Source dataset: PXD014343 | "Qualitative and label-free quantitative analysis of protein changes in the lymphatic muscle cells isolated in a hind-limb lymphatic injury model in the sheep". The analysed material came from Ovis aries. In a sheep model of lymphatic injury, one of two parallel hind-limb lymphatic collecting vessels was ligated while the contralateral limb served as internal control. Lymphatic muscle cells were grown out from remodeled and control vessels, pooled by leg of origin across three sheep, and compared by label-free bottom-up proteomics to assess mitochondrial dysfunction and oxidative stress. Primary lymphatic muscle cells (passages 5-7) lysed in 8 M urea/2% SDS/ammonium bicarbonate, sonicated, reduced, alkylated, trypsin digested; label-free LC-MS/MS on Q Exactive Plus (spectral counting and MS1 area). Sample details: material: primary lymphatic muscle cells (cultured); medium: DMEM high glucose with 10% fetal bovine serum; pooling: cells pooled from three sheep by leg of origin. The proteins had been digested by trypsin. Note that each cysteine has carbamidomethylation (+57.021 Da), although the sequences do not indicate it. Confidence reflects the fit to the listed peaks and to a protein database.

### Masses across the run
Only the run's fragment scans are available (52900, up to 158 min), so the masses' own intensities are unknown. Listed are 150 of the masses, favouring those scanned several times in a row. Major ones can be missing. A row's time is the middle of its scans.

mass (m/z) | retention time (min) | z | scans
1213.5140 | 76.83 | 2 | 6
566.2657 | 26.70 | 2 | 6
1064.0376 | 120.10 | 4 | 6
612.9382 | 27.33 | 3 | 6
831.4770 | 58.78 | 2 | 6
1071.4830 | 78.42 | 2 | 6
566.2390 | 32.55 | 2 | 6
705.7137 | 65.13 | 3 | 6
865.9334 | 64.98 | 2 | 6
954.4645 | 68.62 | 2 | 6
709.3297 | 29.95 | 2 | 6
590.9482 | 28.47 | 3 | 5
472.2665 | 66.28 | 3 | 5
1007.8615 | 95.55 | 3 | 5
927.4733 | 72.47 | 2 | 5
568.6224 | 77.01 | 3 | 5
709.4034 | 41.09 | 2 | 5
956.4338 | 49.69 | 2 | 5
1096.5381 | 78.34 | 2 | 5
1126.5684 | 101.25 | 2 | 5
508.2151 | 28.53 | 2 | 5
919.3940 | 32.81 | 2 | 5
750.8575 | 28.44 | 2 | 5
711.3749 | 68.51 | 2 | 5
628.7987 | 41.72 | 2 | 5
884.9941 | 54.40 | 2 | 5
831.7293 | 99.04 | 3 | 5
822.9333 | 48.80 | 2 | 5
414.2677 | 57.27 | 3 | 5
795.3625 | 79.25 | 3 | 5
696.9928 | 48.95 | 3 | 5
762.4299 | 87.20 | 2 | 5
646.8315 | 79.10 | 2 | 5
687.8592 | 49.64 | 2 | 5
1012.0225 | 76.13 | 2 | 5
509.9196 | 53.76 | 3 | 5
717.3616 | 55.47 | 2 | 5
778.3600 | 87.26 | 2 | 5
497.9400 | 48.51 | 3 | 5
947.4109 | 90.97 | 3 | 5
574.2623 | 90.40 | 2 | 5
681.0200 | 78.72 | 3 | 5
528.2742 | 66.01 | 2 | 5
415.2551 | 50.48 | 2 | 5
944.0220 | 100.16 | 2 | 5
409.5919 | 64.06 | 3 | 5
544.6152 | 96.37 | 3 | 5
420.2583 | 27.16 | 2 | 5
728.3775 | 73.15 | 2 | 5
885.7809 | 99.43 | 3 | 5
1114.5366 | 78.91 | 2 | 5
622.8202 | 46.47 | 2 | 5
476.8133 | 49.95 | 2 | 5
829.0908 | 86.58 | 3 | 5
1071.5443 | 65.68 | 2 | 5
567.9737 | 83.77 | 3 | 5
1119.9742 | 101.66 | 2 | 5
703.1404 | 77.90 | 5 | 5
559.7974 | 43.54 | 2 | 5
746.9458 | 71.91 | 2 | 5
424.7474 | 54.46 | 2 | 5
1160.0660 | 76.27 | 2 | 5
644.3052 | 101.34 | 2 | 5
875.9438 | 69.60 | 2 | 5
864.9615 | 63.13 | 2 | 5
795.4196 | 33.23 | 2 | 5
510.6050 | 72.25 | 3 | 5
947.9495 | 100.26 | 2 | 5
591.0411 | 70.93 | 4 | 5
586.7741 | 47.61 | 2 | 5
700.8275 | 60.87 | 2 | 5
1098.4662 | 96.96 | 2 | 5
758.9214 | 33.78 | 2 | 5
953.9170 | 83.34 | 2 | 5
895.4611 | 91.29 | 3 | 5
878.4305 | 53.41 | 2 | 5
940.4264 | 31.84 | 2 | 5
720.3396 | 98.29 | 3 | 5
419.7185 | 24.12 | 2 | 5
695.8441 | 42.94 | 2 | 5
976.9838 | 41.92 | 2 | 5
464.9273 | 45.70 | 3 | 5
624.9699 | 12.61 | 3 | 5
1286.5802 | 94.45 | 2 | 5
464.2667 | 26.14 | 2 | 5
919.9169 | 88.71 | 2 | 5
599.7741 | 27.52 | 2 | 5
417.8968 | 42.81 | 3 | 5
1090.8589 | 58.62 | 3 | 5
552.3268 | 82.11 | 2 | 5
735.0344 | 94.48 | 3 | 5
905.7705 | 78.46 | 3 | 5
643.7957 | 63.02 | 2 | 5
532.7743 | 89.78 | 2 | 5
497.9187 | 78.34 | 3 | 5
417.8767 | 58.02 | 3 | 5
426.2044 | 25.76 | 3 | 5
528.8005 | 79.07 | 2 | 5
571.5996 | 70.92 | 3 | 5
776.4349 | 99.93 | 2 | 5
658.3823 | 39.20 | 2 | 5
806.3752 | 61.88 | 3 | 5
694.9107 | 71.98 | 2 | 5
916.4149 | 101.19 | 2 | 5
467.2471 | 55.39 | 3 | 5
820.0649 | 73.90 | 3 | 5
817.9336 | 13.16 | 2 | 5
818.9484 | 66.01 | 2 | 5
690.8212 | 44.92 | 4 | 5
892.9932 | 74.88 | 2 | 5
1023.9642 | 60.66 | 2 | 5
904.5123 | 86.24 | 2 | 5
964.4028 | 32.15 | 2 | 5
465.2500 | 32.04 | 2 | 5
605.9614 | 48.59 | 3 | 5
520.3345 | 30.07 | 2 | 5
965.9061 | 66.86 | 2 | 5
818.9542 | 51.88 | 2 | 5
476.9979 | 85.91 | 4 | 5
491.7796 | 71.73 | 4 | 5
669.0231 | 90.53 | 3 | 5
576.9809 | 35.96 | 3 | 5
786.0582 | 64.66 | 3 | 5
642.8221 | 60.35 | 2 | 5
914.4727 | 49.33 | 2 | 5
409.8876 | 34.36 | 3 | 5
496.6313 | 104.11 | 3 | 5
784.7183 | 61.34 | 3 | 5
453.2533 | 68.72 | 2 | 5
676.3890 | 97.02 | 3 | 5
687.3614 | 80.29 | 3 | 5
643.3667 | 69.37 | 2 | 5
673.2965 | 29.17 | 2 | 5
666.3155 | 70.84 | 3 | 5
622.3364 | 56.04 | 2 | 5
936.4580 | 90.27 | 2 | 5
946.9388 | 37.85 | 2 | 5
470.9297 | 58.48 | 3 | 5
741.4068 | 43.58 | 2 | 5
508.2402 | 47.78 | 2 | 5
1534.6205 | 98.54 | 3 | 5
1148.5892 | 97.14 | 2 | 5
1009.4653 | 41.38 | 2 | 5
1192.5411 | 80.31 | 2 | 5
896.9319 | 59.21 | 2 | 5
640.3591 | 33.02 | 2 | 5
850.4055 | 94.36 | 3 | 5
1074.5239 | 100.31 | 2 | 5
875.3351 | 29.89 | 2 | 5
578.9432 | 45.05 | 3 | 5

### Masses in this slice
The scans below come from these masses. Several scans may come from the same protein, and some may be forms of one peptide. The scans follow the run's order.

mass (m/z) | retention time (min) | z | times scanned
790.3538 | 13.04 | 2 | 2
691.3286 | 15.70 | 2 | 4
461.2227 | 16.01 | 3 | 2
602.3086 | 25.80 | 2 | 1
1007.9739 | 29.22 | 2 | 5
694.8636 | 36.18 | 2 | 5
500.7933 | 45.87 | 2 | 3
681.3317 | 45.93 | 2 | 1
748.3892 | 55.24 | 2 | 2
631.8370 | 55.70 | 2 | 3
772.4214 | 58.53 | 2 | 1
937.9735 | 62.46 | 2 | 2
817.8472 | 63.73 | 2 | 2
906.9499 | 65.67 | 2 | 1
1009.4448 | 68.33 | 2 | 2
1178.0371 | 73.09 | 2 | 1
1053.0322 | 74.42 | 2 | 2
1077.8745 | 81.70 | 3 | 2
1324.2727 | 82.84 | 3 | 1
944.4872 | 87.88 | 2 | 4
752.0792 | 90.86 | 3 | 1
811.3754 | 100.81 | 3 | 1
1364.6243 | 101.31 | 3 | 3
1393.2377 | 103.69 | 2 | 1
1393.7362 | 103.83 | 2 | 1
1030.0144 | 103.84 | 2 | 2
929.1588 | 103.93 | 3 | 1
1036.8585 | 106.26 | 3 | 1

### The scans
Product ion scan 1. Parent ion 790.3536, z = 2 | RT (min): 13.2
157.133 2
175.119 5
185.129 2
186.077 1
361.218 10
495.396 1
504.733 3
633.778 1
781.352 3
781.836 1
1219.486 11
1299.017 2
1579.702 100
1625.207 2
Matched peaks:
157.133 → a2
175.119 → y1
185.129 → b2
361.218 → y3
504.733 → y8(2+)
633.778 → y10(2+)
781.352 → p-H2O(2+)
781.836 → p-NH3(2+)
1219.486 → b10
1579.702 → p
Likeliest peptide: LAEEESCREDVSR (prob. 0.90)

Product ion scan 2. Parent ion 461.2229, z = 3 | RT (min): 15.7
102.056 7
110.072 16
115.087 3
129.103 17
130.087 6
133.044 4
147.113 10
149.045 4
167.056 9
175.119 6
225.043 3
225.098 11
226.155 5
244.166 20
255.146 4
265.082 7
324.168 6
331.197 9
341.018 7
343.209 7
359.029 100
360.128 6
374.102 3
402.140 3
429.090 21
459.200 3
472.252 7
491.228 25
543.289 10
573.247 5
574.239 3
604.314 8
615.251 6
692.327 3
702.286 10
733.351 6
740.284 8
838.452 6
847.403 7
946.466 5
Matched peaks:
102.056 → E immonium
110.072 → H immonium
129.103 → y1-H2O
130.087 → y1-NH3
133.044 → C(cam) immonium
147.113 → y1
226.155 → y2-H2O
244.166 → y2
324.168 → internal SHV
331.197 → y3
491.228 → y4
604.314 → y5
733.351 → y6
847.403 → y7
946.466 → y8
Likeliest peptide: NPSHVNELCSPK (prob. 0.99)

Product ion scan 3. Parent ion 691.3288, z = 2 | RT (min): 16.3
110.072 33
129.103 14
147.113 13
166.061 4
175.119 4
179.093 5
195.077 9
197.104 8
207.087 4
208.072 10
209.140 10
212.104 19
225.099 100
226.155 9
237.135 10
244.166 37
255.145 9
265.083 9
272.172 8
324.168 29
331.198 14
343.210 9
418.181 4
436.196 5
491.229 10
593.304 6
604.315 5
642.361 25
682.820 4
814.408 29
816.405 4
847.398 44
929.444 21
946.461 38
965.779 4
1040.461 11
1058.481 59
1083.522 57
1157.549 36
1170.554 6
The same neutral mass as scan 2, at another charge. Recurring here: scan 2's y1, y2, y3, y4, y5, y7 and y8.
Matched peaks:
110.072 → H immonium
129.103 → y1-H2O
147.113 → y1
195.077 → b2-NH3
197.104 → internal SH-CO
207.087 → internal SH-H2O
209.140 → internal HV-CO
212.104 → b2
225.099 → internal SH
226.155 → y2-H2O
237.135 → internal HV
244.166 → y2
324.168 → internal SHV
331.198 → y3
418.181 → b4-H2O
436.196 → b4
491.229 → y4
604.315 → y5
682.820 → p-NH3(2+)
847.398 → y7
929.444 → y8-NH3
946.461 → y8
1083.522 → y9
1170.554 → y10
Likeliest peptide: NPSHVNELCSPK (prob. 0.99)

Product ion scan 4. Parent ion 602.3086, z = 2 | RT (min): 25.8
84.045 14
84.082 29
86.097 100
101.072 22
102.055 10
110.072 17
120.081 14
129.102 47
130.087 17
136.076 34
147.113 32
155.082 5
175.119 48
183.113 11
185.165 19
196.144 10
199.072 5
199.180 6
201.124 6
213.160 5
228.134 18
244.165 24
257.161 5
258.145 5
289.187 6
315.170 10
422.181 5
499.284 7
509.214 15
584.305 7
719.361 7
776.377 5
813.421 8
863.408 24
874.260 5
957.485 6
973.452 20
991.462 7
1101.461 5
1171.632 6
Matched peaks:
84.045 → Q-NH3 immonium
86.097 → L/I immonium
101.072 → Q immonium
175.119 → y1
185.165 → a2
213.160 → b2
422.181 → y3
509.214 → y4
719.361 → y6
776.377 → y7
863.408 → y8
973.452 → y9-H2O
991.462 → y9
Likeliest peptide: LVQSGPLSSCR (prob. 0.99)

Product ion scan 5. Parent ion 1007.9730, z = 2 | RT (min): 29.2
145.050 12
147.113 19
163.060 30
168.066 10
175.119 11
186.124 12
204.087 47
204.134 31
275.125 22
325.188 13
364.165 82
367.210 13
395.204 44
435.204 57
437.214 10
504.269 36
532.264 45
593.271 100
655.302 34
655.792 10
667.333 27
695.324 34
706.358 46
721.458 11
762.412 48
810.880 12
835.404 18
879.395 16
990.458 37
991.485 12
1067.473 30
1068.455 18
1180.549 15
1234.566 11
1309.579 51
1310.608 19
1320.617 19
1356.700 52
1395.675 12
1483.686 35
Matched peaks:
147.113 → y1
186.124 → y2-H2O
204.134 → y2
275.125 → internal HH
364.165 → y3
367.210 → a4
395.204 → b4
435.204 → y4
504.269 → a5
532.264 → b5
593.271 → y6
655.302 → b12(2+)
667.333 → a6
695.324 → b6
706.358 → y7
810.880 → y15(2+)
835.404 → y8
879.395 → y16(2+)
1067.473 → b10
1180.549 → b11
1309.579 → b12
1320.617 → y13
1483.686 → y14
Likeliest peptide: TGVHHYSGNNIELGTACGK (prob. 0.99)

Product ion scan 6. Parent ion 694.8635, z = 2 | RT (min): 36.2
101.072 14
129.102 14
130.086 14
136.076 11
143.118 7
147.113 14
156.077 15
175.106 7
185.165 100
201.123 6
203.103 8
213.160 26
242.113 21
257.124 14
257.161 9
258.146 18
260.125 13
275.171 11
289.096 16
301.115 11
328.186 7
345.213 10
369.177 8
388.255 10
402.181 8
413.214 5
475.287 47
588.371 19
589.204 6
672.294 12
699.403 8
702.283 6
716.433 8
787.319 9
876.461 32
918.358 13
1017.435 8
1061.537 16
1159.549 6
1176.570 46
Matched peaks:
101.072 → Q immonium
129.102 → y1-H2O
130.086 → y1-NH3
147.113 → y1
185.165 → a2
201.123 → internal IS
213.160 → b2
257.161 → y2-H2O
258.146 → y2-NH3
275.171 → y2
289.096 → internal QC
301.115 → internal DGQ
328.186 → b3
388.255 → y3
402.181 → internal CQI
475.287 → y4
588.371 → y5
699.403 → y6-NH3
716.433 → y6
876.461 → y7
1061.537 → y9
1159.549 → y10-NH3
1176.570 → y10
Likeliest peptide: LVDGQCQISLQK (prob. 0.99)

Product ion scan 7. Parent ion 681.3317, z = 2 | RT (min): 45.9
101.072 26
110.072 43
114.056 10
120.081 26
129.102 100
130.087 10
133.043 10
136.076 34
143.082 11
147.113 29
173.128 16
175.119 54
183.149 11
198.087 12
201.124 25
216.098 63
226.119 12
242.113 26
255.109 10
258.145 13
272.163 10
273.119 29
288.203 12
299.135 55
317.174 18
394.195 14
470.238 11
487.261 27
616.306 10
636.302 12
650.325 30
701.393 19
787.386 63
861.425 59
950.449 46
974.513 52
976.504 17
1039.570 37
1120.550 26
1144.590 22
Matched peaks:
101.072 → Q immonium
110.072 → H immonium
114.056 → b1
120.081 → F immonium
136.076 → Y immonium
175.119 → y1
242.113 → b2
299.135 → b3
394.195 → y6(2+)
650.325 → y5
787.386 → y6
950.449 → y7
1120.550 → y9
Likeliest peptide: (+42.01)-AQGLYHQEFAR (prob. 0.99)
Probably mixed in: NTGIICTIGPASR [z=2] - b2 216.098, b3 273.119, y5 487.261, y7 701.393, y8 861.425, y9 974.513

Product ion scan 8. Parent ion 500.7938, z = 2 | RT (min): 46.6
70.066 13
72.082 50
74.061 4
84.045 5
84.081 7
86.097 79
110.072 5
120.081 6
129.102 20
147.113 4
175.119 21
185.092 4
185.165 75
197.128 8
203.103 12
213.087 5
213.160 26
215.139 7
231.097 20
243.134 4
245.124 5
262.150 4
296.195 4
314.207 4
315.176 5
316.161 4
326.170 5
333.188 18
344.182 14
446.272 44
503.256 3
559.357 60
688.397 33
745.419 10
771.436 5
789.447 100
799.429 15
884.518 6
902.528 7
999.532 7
Matched peaks:
84.045 → E-H2O immonium
86.097 → L/I immonium
175.119 → y1
245.124 → y2-NH3
262.150 → y2
315.176 → y3-H2O
316.161 → y3-NH3
333.188 → y3
446.272 → y4
688.397 → y6
Likeliest peptide: LQALELASR (prob. 0.80); LQAELLASR (prob. 0.10)

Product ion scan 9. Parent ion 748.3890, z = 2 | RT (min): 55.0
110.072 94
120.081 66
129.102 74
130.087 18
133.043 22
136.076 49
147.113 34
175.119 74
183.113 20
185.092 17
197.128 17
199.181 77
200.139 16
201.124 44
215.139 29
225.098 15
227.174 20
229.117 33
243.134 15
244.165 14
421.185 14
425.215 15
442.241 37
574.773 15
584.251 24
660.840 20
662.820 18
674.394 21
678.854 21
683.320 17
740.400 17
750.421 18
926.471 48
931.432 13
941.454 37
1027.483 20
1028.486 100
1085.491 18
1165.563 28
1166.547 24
Matched peaks:
129.102 → y1-H2O
130.087 → y1-NH3
136.076 → Y immonium
147.113 → y1
199.181 → a2
227.174 → b2
674.394 → y6
683.320 → y12-NH3(2+)
Likeliest peptide: LIEDTYSPVMVTK (prob. 0.90)

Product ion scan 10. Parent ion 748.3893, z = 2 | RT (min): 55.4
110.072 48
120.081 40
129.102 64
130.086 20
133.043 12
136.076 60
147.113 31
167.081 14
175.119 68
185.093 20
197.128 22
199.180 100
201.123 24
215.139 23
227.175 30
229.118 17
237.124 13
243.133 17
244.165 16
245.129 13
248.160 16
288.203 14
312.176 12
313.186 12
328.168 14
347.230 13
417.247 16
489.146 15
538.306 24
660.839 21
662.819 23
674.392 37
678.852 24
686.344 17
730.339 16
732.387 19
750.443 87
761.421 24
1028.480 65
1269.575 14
Same precursor as scan 9 and at about the same time. The peaks in common include that scan's b2, y1 and y6.
Matched peaks:
129.102 → y1-H2O
130.086 → y1-NH3
136.076 → Y immonium
147.113 → y1
199.180 → a2
227.175 → b2
248.160 → y2
328.168 → internal PVM
347.230 → y3
674.392 → y6
761.421 → y7
Likeliest peptide: LIEDTYSPVMVTK (prob. 0.99)

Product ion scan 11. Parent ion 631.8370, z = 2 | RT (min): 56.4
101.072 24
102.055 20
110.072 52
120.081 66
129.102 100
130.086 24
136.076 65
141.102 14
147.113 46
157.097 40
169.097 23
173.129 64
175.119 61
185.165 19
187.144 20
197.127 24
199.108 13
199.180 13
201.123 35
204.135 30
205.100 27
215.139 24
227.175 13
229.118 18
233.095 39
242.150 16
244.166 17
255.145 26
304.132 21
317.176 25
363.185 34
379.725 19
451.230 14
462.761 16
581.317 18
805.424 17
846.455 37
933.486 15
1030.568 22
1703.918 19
Matched peaks:
101.072 → Q immonium
102.055 → E immonium
129.102 → y1-H2O
130.086 → y1-NH3
147.113 → y1
205.100 → a2
233.095 → b2
304.132 → b3
363.185 → y3
581.317 → y10(2+)
846.455 → y7
1030.568 → y9
Likeliest peptide: TMAILQIESEK (prob. 0.99)

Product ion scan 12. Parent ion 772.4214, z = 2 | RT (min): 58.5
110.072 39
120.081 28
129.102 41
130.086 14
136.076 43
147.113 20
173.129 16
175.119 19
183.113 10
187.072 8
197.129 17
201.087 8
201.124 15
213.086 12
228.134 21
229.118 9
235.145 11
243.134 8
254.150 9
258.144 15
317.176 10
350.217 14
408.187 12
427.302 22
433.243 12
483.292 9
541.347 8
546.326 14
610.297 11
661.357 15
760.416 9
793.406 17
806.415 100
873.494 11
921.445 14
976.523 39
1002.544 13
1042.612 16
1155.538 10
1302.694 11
Matched peaks:
129.102 → y1-H2O
130.086 → y1-NH3
147.113 → y1
258.144 → y2-NH3
433.243 → y4
546.326 → y5
661.357 → y6
760.416 → y7
873.494 → y8
1002.544 → y9
1302.694 → y13
Likeliest peptide: QLGGSVELVDIGTQK (prob. 0.99)
Probably mixed in: GAVYSFDPVGSYQR [z=2] - y1 175.119, b3 228.134, y5 610.297, y7 806.415, y8 921.445, y10 1155.538

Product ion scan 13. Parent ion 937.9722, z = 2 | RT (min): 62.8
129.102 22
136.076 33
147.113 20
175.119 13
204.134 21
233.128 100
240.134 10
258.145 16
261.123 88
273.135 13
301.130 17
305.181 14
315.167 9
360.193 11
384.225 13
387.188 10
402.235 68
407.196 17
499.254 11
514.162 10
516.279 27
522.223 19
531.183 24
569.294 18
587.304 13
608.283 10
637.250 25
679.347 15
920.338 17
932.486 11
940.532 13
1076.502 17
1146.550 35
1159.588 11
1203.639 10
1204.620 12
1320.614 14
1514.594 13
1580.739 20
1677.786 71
Matched peaks: no assignments
Likeliest peptide: no peptide assigned

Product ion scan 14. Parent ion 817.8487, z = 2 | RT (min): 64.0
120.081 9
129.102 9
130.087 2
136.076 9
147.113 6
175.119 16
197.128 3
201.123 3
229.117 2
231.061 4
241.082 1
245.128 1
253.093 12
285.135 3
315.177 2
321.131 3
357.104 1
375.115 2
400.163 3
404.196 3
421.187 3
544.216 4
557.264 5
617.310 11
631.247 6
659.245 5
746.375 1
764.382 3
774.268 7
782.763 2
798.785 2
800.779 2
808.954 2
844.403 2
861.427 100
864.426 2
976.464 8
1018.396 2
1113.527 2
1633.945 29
Matched peaks:
120.081 → F immonium
175.119 → y1
197.128 → internal PV
231.061 → b2
245.128 → internal PF
253.093 → internal HD
285.135 → internal FH
357.104 → b4-H2O
375.115 → b4
400.163 → internal FHD
421.187 → y3
557.264 → y9(2+)
617.310 → y5
631.247 → a6
659.245 → b6
746.375 → y6-H2O
764.382 → y6
774.268 → b7
844.403 → y7-NH3
861.427 → y7
976.464 → y8
1018.396 → b9
1113.527 → y9
Likeliest peptide: DDGSFHDPFPVMDR (prob. 0.99)

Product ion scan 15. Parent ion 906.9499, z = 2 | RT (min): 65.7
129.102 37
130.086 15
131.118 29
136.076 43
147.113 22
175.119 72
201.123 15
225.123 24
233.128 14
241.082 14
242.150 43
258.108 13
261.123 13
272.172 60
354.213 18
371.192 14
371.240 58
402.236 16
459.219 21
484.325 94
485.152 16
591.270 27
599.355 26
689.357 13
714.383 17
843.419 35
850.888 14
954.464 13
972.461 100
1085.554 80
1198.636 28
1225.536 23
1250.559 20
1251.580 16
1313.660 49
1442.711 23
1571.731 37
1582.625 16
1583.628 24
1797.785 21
Matched peaks:
175.119 → y1
225.123 → b2-NH3
242.150 → b2
258.108 → internal QE
354.213 → y3-NH3
371.192 → b3
371.240 → y3
484.325 → y4
599.355 → y5
714.383 → y6
843.419 → y7
954.464 → y8-H2O
972.461 → y8
1085.554 → y9
1198.636 → y10
1313.660 → y11
1442.711 → y12
1571.731 → y13
Likeliest peptide: LQEEDLIEEDDIPVR (prob. 0.99)

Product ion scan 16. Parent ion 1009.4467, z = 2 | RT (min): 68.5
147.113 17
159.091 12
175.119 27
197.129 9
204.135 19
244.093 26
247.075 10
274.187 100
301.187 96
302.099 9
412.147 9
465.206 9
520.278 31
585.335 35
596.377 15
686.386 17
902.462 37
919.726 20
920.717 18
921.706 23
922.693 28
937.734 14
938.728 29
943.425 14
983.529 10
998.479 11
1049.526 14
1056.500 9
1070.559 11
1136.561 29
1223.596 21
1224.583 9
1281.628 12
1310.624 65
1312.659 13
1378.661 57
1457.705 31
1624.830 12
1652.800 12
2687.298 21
Matched peaks:
175.119 → y1
274.187 → y2
585.335 → y5
686.386 → y6
902.462 → y8
1049.526 → y9
1136.561 → y10
1223.596 → y11
1310.624 → y12
1457.705 → y13
Likeliest peptide: ADMDQFSSSFSETPVDVR (prob. 0.98)

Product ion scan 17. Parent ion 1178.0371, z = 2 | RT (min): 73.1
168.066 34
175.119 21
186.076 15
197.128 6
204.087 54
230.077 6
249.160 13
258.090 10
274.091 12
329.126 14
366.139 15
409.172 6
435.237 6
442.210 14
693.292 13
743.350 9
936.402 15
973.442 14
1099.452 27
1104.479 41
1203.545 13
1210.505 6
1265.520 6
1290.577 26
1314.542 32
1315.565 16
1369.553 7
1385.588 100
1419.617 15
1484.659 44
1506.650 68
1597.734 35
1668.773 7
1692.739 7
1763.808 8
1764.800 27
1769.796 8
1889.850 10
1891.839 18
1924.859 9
Matched peaks:
175.119 → y1
249.160 → a2
435.237 → y3
973.442 → y8
1104.479 → y9
1203.545 → y10
1290.577 → y11
1419.617 → y12
1506.650 → y13
1692.739 → y14
Likeliest peptide: LYTSPTWSESVMSSSYNPYR (prob. 0.90)
Probably mixed in: LTESPCALVASQYGWSGNMER [z=2] - y8 936.402, y12 1385.588, y13 1484.659, y14 1597.734, y15 1668.773

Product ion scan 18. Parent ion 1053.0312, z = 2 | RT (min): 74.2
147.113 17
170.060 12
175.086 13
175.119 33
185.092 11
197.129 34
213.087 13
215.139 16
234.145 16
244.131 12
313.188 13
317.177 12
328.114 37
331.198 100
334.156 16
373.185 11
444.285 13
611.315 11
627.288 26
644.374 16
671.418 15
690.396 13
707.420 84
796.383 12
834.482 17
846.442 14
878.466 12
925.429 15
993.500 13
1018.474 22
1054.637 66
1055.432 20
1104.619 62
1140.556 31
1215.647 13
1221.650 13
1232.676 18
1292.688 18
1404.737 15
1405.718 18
Matched peaks:
147.113 → y1
197.129 → b2-H2O
215.139 → b2
234.145 → y2
244.131 → internal TAA
313.188 → y3-H2O
328.114 → internal PDD
331.198 → y3
444.285 → y4
611.315 → y10(2+)
671.418 → y6
834.482 → y7
1221.650 → y10
1292.688 → y11
Likeliest peptide: LTVPDDTAANCLYLNIPSK (prob. 0.99)

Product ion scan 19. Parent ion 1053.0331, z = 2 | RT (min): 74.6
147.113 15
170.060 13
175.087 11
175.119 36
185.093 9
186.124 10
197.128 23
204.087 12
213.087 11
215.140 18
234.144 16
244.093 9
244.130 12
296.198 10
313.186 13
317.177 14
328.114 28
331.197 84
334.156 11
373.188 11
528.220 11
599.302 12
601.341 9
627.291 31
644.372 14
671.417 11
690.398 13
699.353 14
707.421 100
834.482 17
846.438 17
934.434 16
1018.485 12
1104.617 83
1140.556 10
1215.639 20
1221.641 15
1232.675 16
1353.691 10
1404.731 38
Same precursor as scan 18 and at about the same time. The peaks in common include scan 18's b2, y1, y2, y3, y6, y7 and y10.
Matched peaks:
147.113 → y1
197.128 → b2-H2O
215.140 → b2
234.144 → y2
244.130 → internal TAA
296.198 → b3-H2O
313.186 → y3-H2O
328.114 → internal PDD
331.197 → y3
671.417 → y6
834.482 → y7
1221.641 → y10
Likeliest peptide: LTVPDDTAANCLYLNIPSK (prob. 0.90)

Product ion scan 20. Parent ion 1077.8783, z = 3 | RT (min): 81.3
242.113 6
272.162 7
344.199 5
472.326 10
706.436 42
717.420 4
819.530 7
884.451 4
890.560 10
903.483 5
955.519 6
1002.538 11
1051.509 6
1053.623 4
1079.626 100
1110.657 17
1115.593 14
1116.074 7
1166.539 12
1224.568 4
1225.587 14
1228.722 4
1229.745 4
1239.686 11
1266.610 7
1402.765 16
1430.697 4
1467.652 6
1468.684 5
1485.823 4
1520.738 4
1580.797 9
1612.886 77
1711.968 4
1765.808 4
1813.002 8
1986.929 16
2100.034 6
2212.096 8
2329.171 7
Matched peaks:
272.162 → b3
717.420 → y6
903.483 → y8
1002.538 → y9
1051.509 → b9
1166.539 → b10
1228.722 → y11
1467.652 → b13
1765.808 → b16
1986.929 → b18-NH3
2212.096 → b20-H2O
2329.171 → b21
Likeliest peptide: TAVIDHHNYDVSDLGQHTLIVADTENLLK (prob. 0.90)

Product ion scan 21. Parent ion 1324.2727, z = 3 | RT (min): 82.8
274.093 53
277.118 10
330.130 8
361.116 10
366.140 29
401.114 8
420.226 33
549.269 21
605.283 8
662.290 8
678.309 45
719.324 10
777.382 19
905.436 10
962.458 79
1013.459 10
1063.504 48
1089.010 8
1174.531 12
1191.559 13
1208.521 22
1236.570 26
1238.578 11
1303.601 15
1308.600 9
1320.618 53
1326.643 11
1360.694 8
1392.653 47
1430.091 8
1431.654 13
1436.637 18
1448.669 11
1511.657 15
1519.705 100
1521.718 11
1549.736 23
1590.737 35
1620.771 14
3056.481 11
Matched peaks:
330.130 → internal AEE
361.116 → internal CAE
420.226 → y3
549.269 → y4
678.309 → y5
777.382 → y6
905.436 → y7
962.458 → y8
1063.504 → y9
1174.531 → y10-NH3
1191.559 → y10
1303.601 → y11-NH3
1320.618 → y11
1431.654 → y12-NH3
1436.637 → b12
1448.669 → y12
1519.705 → y13
1549.736 → b13
1590.737 → y14
1620.771 → b14
Likeliest peptide: LDPQLQLHCSDEIASLCAEEAAAQEQTGQVEECLK (prob. 0.90)

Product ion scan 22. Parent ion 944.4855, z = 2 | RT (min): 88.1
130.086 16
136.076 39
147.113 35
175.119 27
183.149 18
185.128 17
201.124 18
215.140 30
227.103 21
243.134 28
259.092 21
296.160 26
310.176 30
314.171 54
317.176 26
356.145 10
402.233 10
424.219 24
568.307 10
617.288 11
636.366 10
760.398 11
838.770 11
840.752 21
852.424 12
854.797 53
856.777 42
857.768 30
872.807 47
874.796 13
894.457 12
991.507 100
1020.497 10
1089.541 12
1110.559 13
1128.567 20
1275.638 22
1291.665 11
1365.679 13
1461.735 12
Matched peaks:
130.086 → y1-NH3
136.076 → Y immonium
147.113 → y1
185.128 → internal IA
215.140 → a2
227.103 → internal PE
243.134 → b2
259.092 → internal EE
296.160 → b3-H2O
310.176 → y2
314.171 → b3
356.145 → internal PEE
424.219 → y3
636.366 → y5
760.398 → b6
894.457 → y7
991.507 → y8
1110.559 → y9-H2O
1128.567 → y9
1275.638 → y10
1365.679 → b11
Likeliest peptide: EIALWFHPEELVNYK (prob. 0.99)

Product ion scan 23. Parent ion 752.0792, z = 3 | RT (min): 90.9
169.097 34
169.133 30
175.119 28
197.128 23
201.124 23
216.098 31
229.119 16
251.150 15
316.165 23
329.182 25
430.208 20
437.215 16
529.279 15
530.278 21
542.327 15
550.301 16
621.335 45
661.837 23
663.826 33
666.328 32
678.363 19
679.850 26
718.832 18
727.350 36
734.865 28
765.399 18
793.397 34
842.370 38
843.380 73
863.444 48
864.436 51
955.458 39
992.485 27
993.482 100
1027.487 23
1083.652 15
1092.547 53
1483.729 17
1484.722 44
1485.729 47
Matched peaks:
216.098 → b2
329.182 → b3
542.327 → y10(2+)
1083.652 → y10
1484.722 → b14
1485.729 → b14 M+1
Likeliest peptide: SQLIVVEEGSEPSELIQVLGK (prob. 0.60); anything else (prob. 0.40)

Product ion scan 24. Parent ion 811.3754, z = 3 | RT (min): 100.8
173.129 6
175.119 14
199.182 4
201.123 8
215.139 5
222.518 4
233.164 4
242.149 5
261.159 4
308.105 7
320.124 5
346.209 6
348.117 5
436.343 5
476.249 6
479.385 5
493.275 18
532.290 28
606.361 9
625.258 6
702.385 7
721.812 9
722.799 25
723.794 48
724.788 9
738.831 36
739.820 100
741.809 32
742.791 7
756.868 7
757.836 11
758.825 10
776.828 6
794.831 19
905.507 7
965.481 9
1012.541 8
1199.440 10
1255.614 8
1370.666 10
Matched peaks:
308.105 → b2
346.209 → y3
476.249 → y4-NH3
493.275 → y4
606.361 → y5
905.507 → y8
Likeliest peptide: FCLEGMEESGSEGLDALIFAQK selected as M+1 (prob. 0.60); anything else (prob. 0.40)

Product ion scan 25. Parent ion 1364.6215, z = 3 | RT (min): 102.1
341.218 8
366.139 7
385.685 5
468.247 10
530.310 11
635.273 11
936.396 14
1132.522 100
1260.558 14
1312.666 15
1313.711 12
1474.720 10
Matched peaks:
341.218 → internal VLQ
468.247 → internal PELQ
635.273 → y4
936.396 → y7
1132.522 → y9
1260.558 → y10
Likeliest peptide: EEVLQYCQEMYPELQITNVM(+15.99)EANQPVSVDNWCR selected as M+3 (prob. 0.30); EEVLQYCQEM(+15.99)YPELQITNVMEANQPVSVDNWCR selected as M+3 (prob. 0.20); anything else (prob. 0.50)

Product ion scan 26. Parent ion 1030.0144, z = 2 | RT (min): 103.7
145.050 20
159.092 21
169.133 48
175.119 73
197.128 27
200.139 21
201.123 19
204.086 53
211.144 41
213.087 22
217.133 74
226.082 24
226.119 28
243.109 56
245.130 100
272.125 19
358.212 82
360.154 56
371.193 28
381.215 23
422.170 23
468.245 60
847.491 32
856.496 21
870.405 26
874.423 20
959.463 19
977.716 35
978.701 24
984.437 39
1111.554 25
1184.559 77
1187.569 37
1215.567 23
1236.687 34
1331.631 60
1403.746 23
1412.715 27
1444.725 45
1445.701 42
Matched peaks:
159.092 → W immonium
200.139 → y2-H2O
201.123 → y2-NH3
272.125 → internal GVD
358.212 → internal PFL
360.154 → internal DPF
371.193 → b4
381.215 → y3
468.245 → b5
870.405 → y7
984.437 → y8
1184.559 → y10
1331.631 → y11
1444.725 → y12
1445.701 → b13-NH3
Likeliest peptide: VGVDPFLFSINSWESYAK (prob. 0.90)

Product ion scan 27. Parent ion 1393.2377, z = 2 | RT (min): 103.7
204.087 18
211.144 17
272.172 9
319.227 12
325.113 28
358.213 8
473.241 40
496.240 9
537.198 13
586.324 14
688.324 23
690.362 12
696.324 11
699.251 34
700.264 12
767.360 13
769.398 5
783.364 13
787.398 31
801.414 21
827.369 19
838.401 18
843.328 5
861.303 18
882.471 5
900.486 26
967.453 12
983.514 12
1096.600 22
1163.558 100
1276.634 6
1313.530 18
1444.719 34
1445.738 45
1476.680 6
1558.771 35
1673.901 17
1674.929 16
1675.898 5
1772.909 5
Matched peaks:
211.144 → b2
358.213 → internal PIF
473.241 → internal PIFD
496.240 → y4
586.324 → b5
696.324 → y6
767.360 → y7
801.414 → b7
838.401 → y8
882.471 → b8-H2O
900.486 → b8
967.453 → y9
1096.600 → b10-H2O
1163.558 → y11
1276.634 → y12
1444.719 → y14
1558.771 → y15
1772.909 → y17
Likeliest peptide: LPIFDSQVITINPALPVEAAAEDYAK (prob. 0.99)

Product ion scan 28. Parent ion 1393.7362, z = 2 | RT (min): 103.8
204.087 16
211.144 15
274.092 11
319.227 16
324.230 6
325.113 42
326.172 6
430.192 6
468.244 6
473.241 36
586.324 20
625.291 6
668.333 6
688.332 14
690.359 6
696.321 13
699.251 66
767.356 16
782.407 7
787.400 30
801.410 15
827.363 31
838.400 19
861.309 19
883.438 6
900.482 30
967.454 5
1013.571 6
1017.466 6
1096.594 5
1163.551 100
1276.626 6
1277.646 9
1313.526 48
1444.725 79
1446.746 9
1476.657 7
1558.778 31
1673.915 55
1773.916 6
Matched peaks:
211.144 → b2
324.230 → b3
326.172 → internal PVE
430.192 → internal DSQV
468.244 → internal PVEAA
473.241 → internal PIFD
586.324 → b5
625.291 → y5
688.332 → internal PIFDSQ
696.321 → y6
767.356 → y7
801.410 → b7
838.400 → y8
900.482 → b8
967.454 → y9
1013.571 → b9
1096.594 → b10-H2O
1163.551 → y11
1276.626 → y12
1444.725 → y14
1558.778 → y15
Likeliest peptide: LPIFDSQVITINPALPVEAAAEDYAK selected as M+1 (prob. 0.99)

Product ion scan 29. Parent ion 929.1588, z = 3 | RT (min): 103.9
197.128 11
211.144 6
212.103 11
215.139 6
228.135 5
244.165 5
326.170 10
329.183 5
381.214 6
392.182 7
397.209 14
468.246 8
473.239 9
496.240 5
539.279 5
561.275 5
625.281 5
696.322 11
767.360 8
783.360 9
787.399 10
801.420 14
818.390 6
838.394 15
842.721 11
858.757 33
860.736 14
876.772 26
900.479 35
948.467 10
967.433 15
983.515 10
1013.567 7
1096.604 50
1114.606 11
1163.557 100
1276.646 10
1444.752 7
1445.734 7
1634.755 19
The same neutral mass as scan 27, at another charge and at about the same time. Shared peaks include that scan's b8, y4, y6, y7, y8, y9, y11 and y12.
Matched peaks:
197.128 → internal PV
211.144 → b2
212.103 → internal NP
215.139 → internal IT
228.135 → internal QV
326.170 → internal PVE
329.183 → internal TIN
381.214 → y3
397.209 → internal PVEA
468.246 → internal PVEAA
473.239 → internal PIFD
496.240 → y4
539.279 → internal PVEAAA
625.281 → y5
696.322 → y6
767.360 → y7
801.420 → b7
838.394 → y8
900.479 → b8
967.433 → y9
1013.567 → b9
1096.604 → b10-H2O
1114.606 → b10
1163.557 → y11
1276.646 → y12
1444.752 → y14
Likeliest peptide: LPIFDSQVITINPALPVEAAAEDYAK (prob. 0.99)

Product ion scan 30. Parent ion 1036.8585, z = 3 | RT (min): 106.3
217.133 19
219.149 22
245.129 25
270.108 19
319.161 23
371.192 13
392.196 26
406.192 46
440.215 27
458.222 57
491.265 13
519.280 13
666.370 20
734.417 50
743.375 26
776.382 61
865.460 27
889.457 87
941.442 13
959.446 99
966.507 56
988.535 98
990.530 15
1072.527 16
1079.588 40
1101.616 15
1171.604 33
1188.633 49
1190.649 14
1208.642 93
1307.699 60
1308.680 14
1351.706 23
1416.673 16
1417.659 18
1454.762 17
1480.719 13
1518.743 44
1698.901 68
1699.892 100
Matched peaks:
319.161 → y3
371.192 → internal IEQ
406.192 → y4
440.215 → b5-H2O
458.222 → b5
519.280 → y5
776.382 → y7
889.457 → y8
988.535 → y9
1101.616 → y10
1171.604 → y11-NH3
1188.633 → y11
1351.706 → y12
1416.673 → b14
Likeliest peptide: VGETAPPNAYTVTDLVEYSIVIEQLSDGK (prob. 0.90)
Probably mixed in: VFQPFFVELTMPYSVIR [z=2] - y6 734.417, b7 865.460, y8 966.507, y9 1079.588, y11 1307.699, y12 1454.762, y14 1698.901

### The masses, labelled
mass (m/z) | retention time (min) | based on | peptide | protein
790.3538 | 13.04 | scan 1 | LAEEESCREDVSR | Golgi apparatus protein 1 (A0A835ZV80)
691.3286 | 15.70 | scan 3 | NPSHVNELCSPK | C4a anaphylatoxin (A0A835ZMV3)
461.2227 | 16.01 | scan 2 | NPSHVNELCSPK | C4a anaphylatoxin (A0A835ZMV3)
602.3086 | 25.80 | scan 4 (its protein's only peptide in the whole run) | LVQSGPLSSCR | Beta-glucuronidase (A0A835ZMV0) (rests on one peptide)
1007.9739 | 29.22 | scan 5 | TGVHHYSGNNIELGTACGK | Large ribosomal subunit protein eL30 (A0A836A0U0)
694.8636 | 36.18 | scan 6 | LVDGQCQISLQK | C4a anaphylatoxin (A0A835ZMV3)
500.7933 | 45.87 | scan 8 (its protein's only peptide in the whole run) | LQALELASR (uncertain) | TAGAP, if the peptide is right (rests on one peptide)
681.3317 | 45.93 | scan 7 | (+42.01)-AQGLYHQEFAR | SCIN
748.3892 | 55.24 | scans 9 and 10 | LIEDTYSPVMVTK | Xaa-Pro aminopeptidase 2 (A0A835ZKZ6)
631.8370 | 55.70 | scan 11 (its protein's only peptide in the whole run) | TMAILQIESEK | NADH dehydrogenase [ubiquinone] 1 beta subcomplex subunit 5, mitochondrial (A0A8N7XJ68) (rests on one peptide)
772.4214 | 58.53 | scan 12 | QLGGSVELVDIGTQK | Cytosolic non-specific dipeptidase (A0A835ZNK0)
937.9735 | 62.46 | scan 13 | unknown | -
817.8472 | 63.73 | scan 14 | DDGSFHDPFPVMDR | a variant or close relative of C4a anaphylatoxin (A0A835ZMV3)
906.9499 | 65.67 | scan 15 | LQEEDLIEEDDIPVR | C4a anaphylatoxin (A0A835ZMV3)
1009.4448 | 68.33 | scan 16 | ADMDQFSSSFSETPVDVR | APLP2
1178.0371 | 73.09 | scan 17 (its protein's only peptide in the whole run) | LYTSPTWSESVMSSSYNPYR | Galectin-3-binding protein (A0A6P7EIL1) (rests on one peptide)
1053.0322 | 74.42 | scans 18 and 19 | LTVPDDTAANCLYLNIPSK | DDAH1
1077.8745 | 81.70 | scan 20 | TAVIDHHNYDVSDLGQHTLIVADTENLLK | DDOST
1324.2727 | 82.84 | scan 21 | LDPQLQLHCSDEIASLCAEEAAAQEQTGQVEECLK | Golgi apparatus protein 1 (A0A835ZV80)
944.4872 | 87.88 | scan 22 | EIALWFHPEELVNYK | NME1
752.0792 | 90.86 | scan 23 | SQLIVVEEGSEPSELIQVLGK (uncertain) | SCIN, if the peptide is right
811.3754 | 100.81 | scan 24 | FCLEGMEESGSEGLDALIFAQK selected as M+1 (uncertain) | Cytosolic non-specific dipeptidase (A0A835ZNK0), if the peptide is right
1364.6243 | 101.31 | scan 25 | EEVLQYCQEMYPELQITNVM(+15.99)EANQPVSVDNWCR selected as M+3 (only a guess) | APLP2, if the peptide is right
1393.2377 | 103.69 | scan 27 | LPIFDSQVITINPALPVEAAAEDYAK | PGLS
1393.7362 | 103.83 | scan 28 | LPIFDSQVITINPALPVEAAAEDYAK selected as M+1 | PGLS
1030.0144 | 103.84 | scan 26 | VGVDPFLFSINSWESYAK | Xaa-Pro aminopeptidase 2 (A0A835ZKZ6)
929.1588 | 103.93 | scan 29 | LPIFDSQVITINPALPVEAAAEDYAK | PGLS
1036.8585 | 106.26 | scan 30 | VGETAPPNAYTVTDLVEYSIVIEQLSDGK | DDOST

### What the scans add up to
- Scans 1 and 21: 2 peptides of Golgi apparatus protein 1 (JEQ12_004788, A0A835ZV80). These scans cover residues 114-126 and 1003-1037 of its 1242 residues.
- Scans 2, 3, 6, 14 and 15: 4 peptides of C4a anaphylatoxin (JEQ12_010479, A0A835ZMV3) or of its close relatives.
- Scans 9, 10 and 26: 2 peptides of Xaa-Pro aminopeptidase 2 (JEQ12_020430, A0A835ZKZ6). These scans cover residues 153-170 and 341-353 of its 673 residues.
- Scans 20 and 30: 2 peptides of Dolichyl-diphosphooligosaccharide--protein glycosyltransferase non-catalytic subunit (DDOST, A0AC11CHD1). These scans cover residues 197-225 and 359-387 of its 499 residues.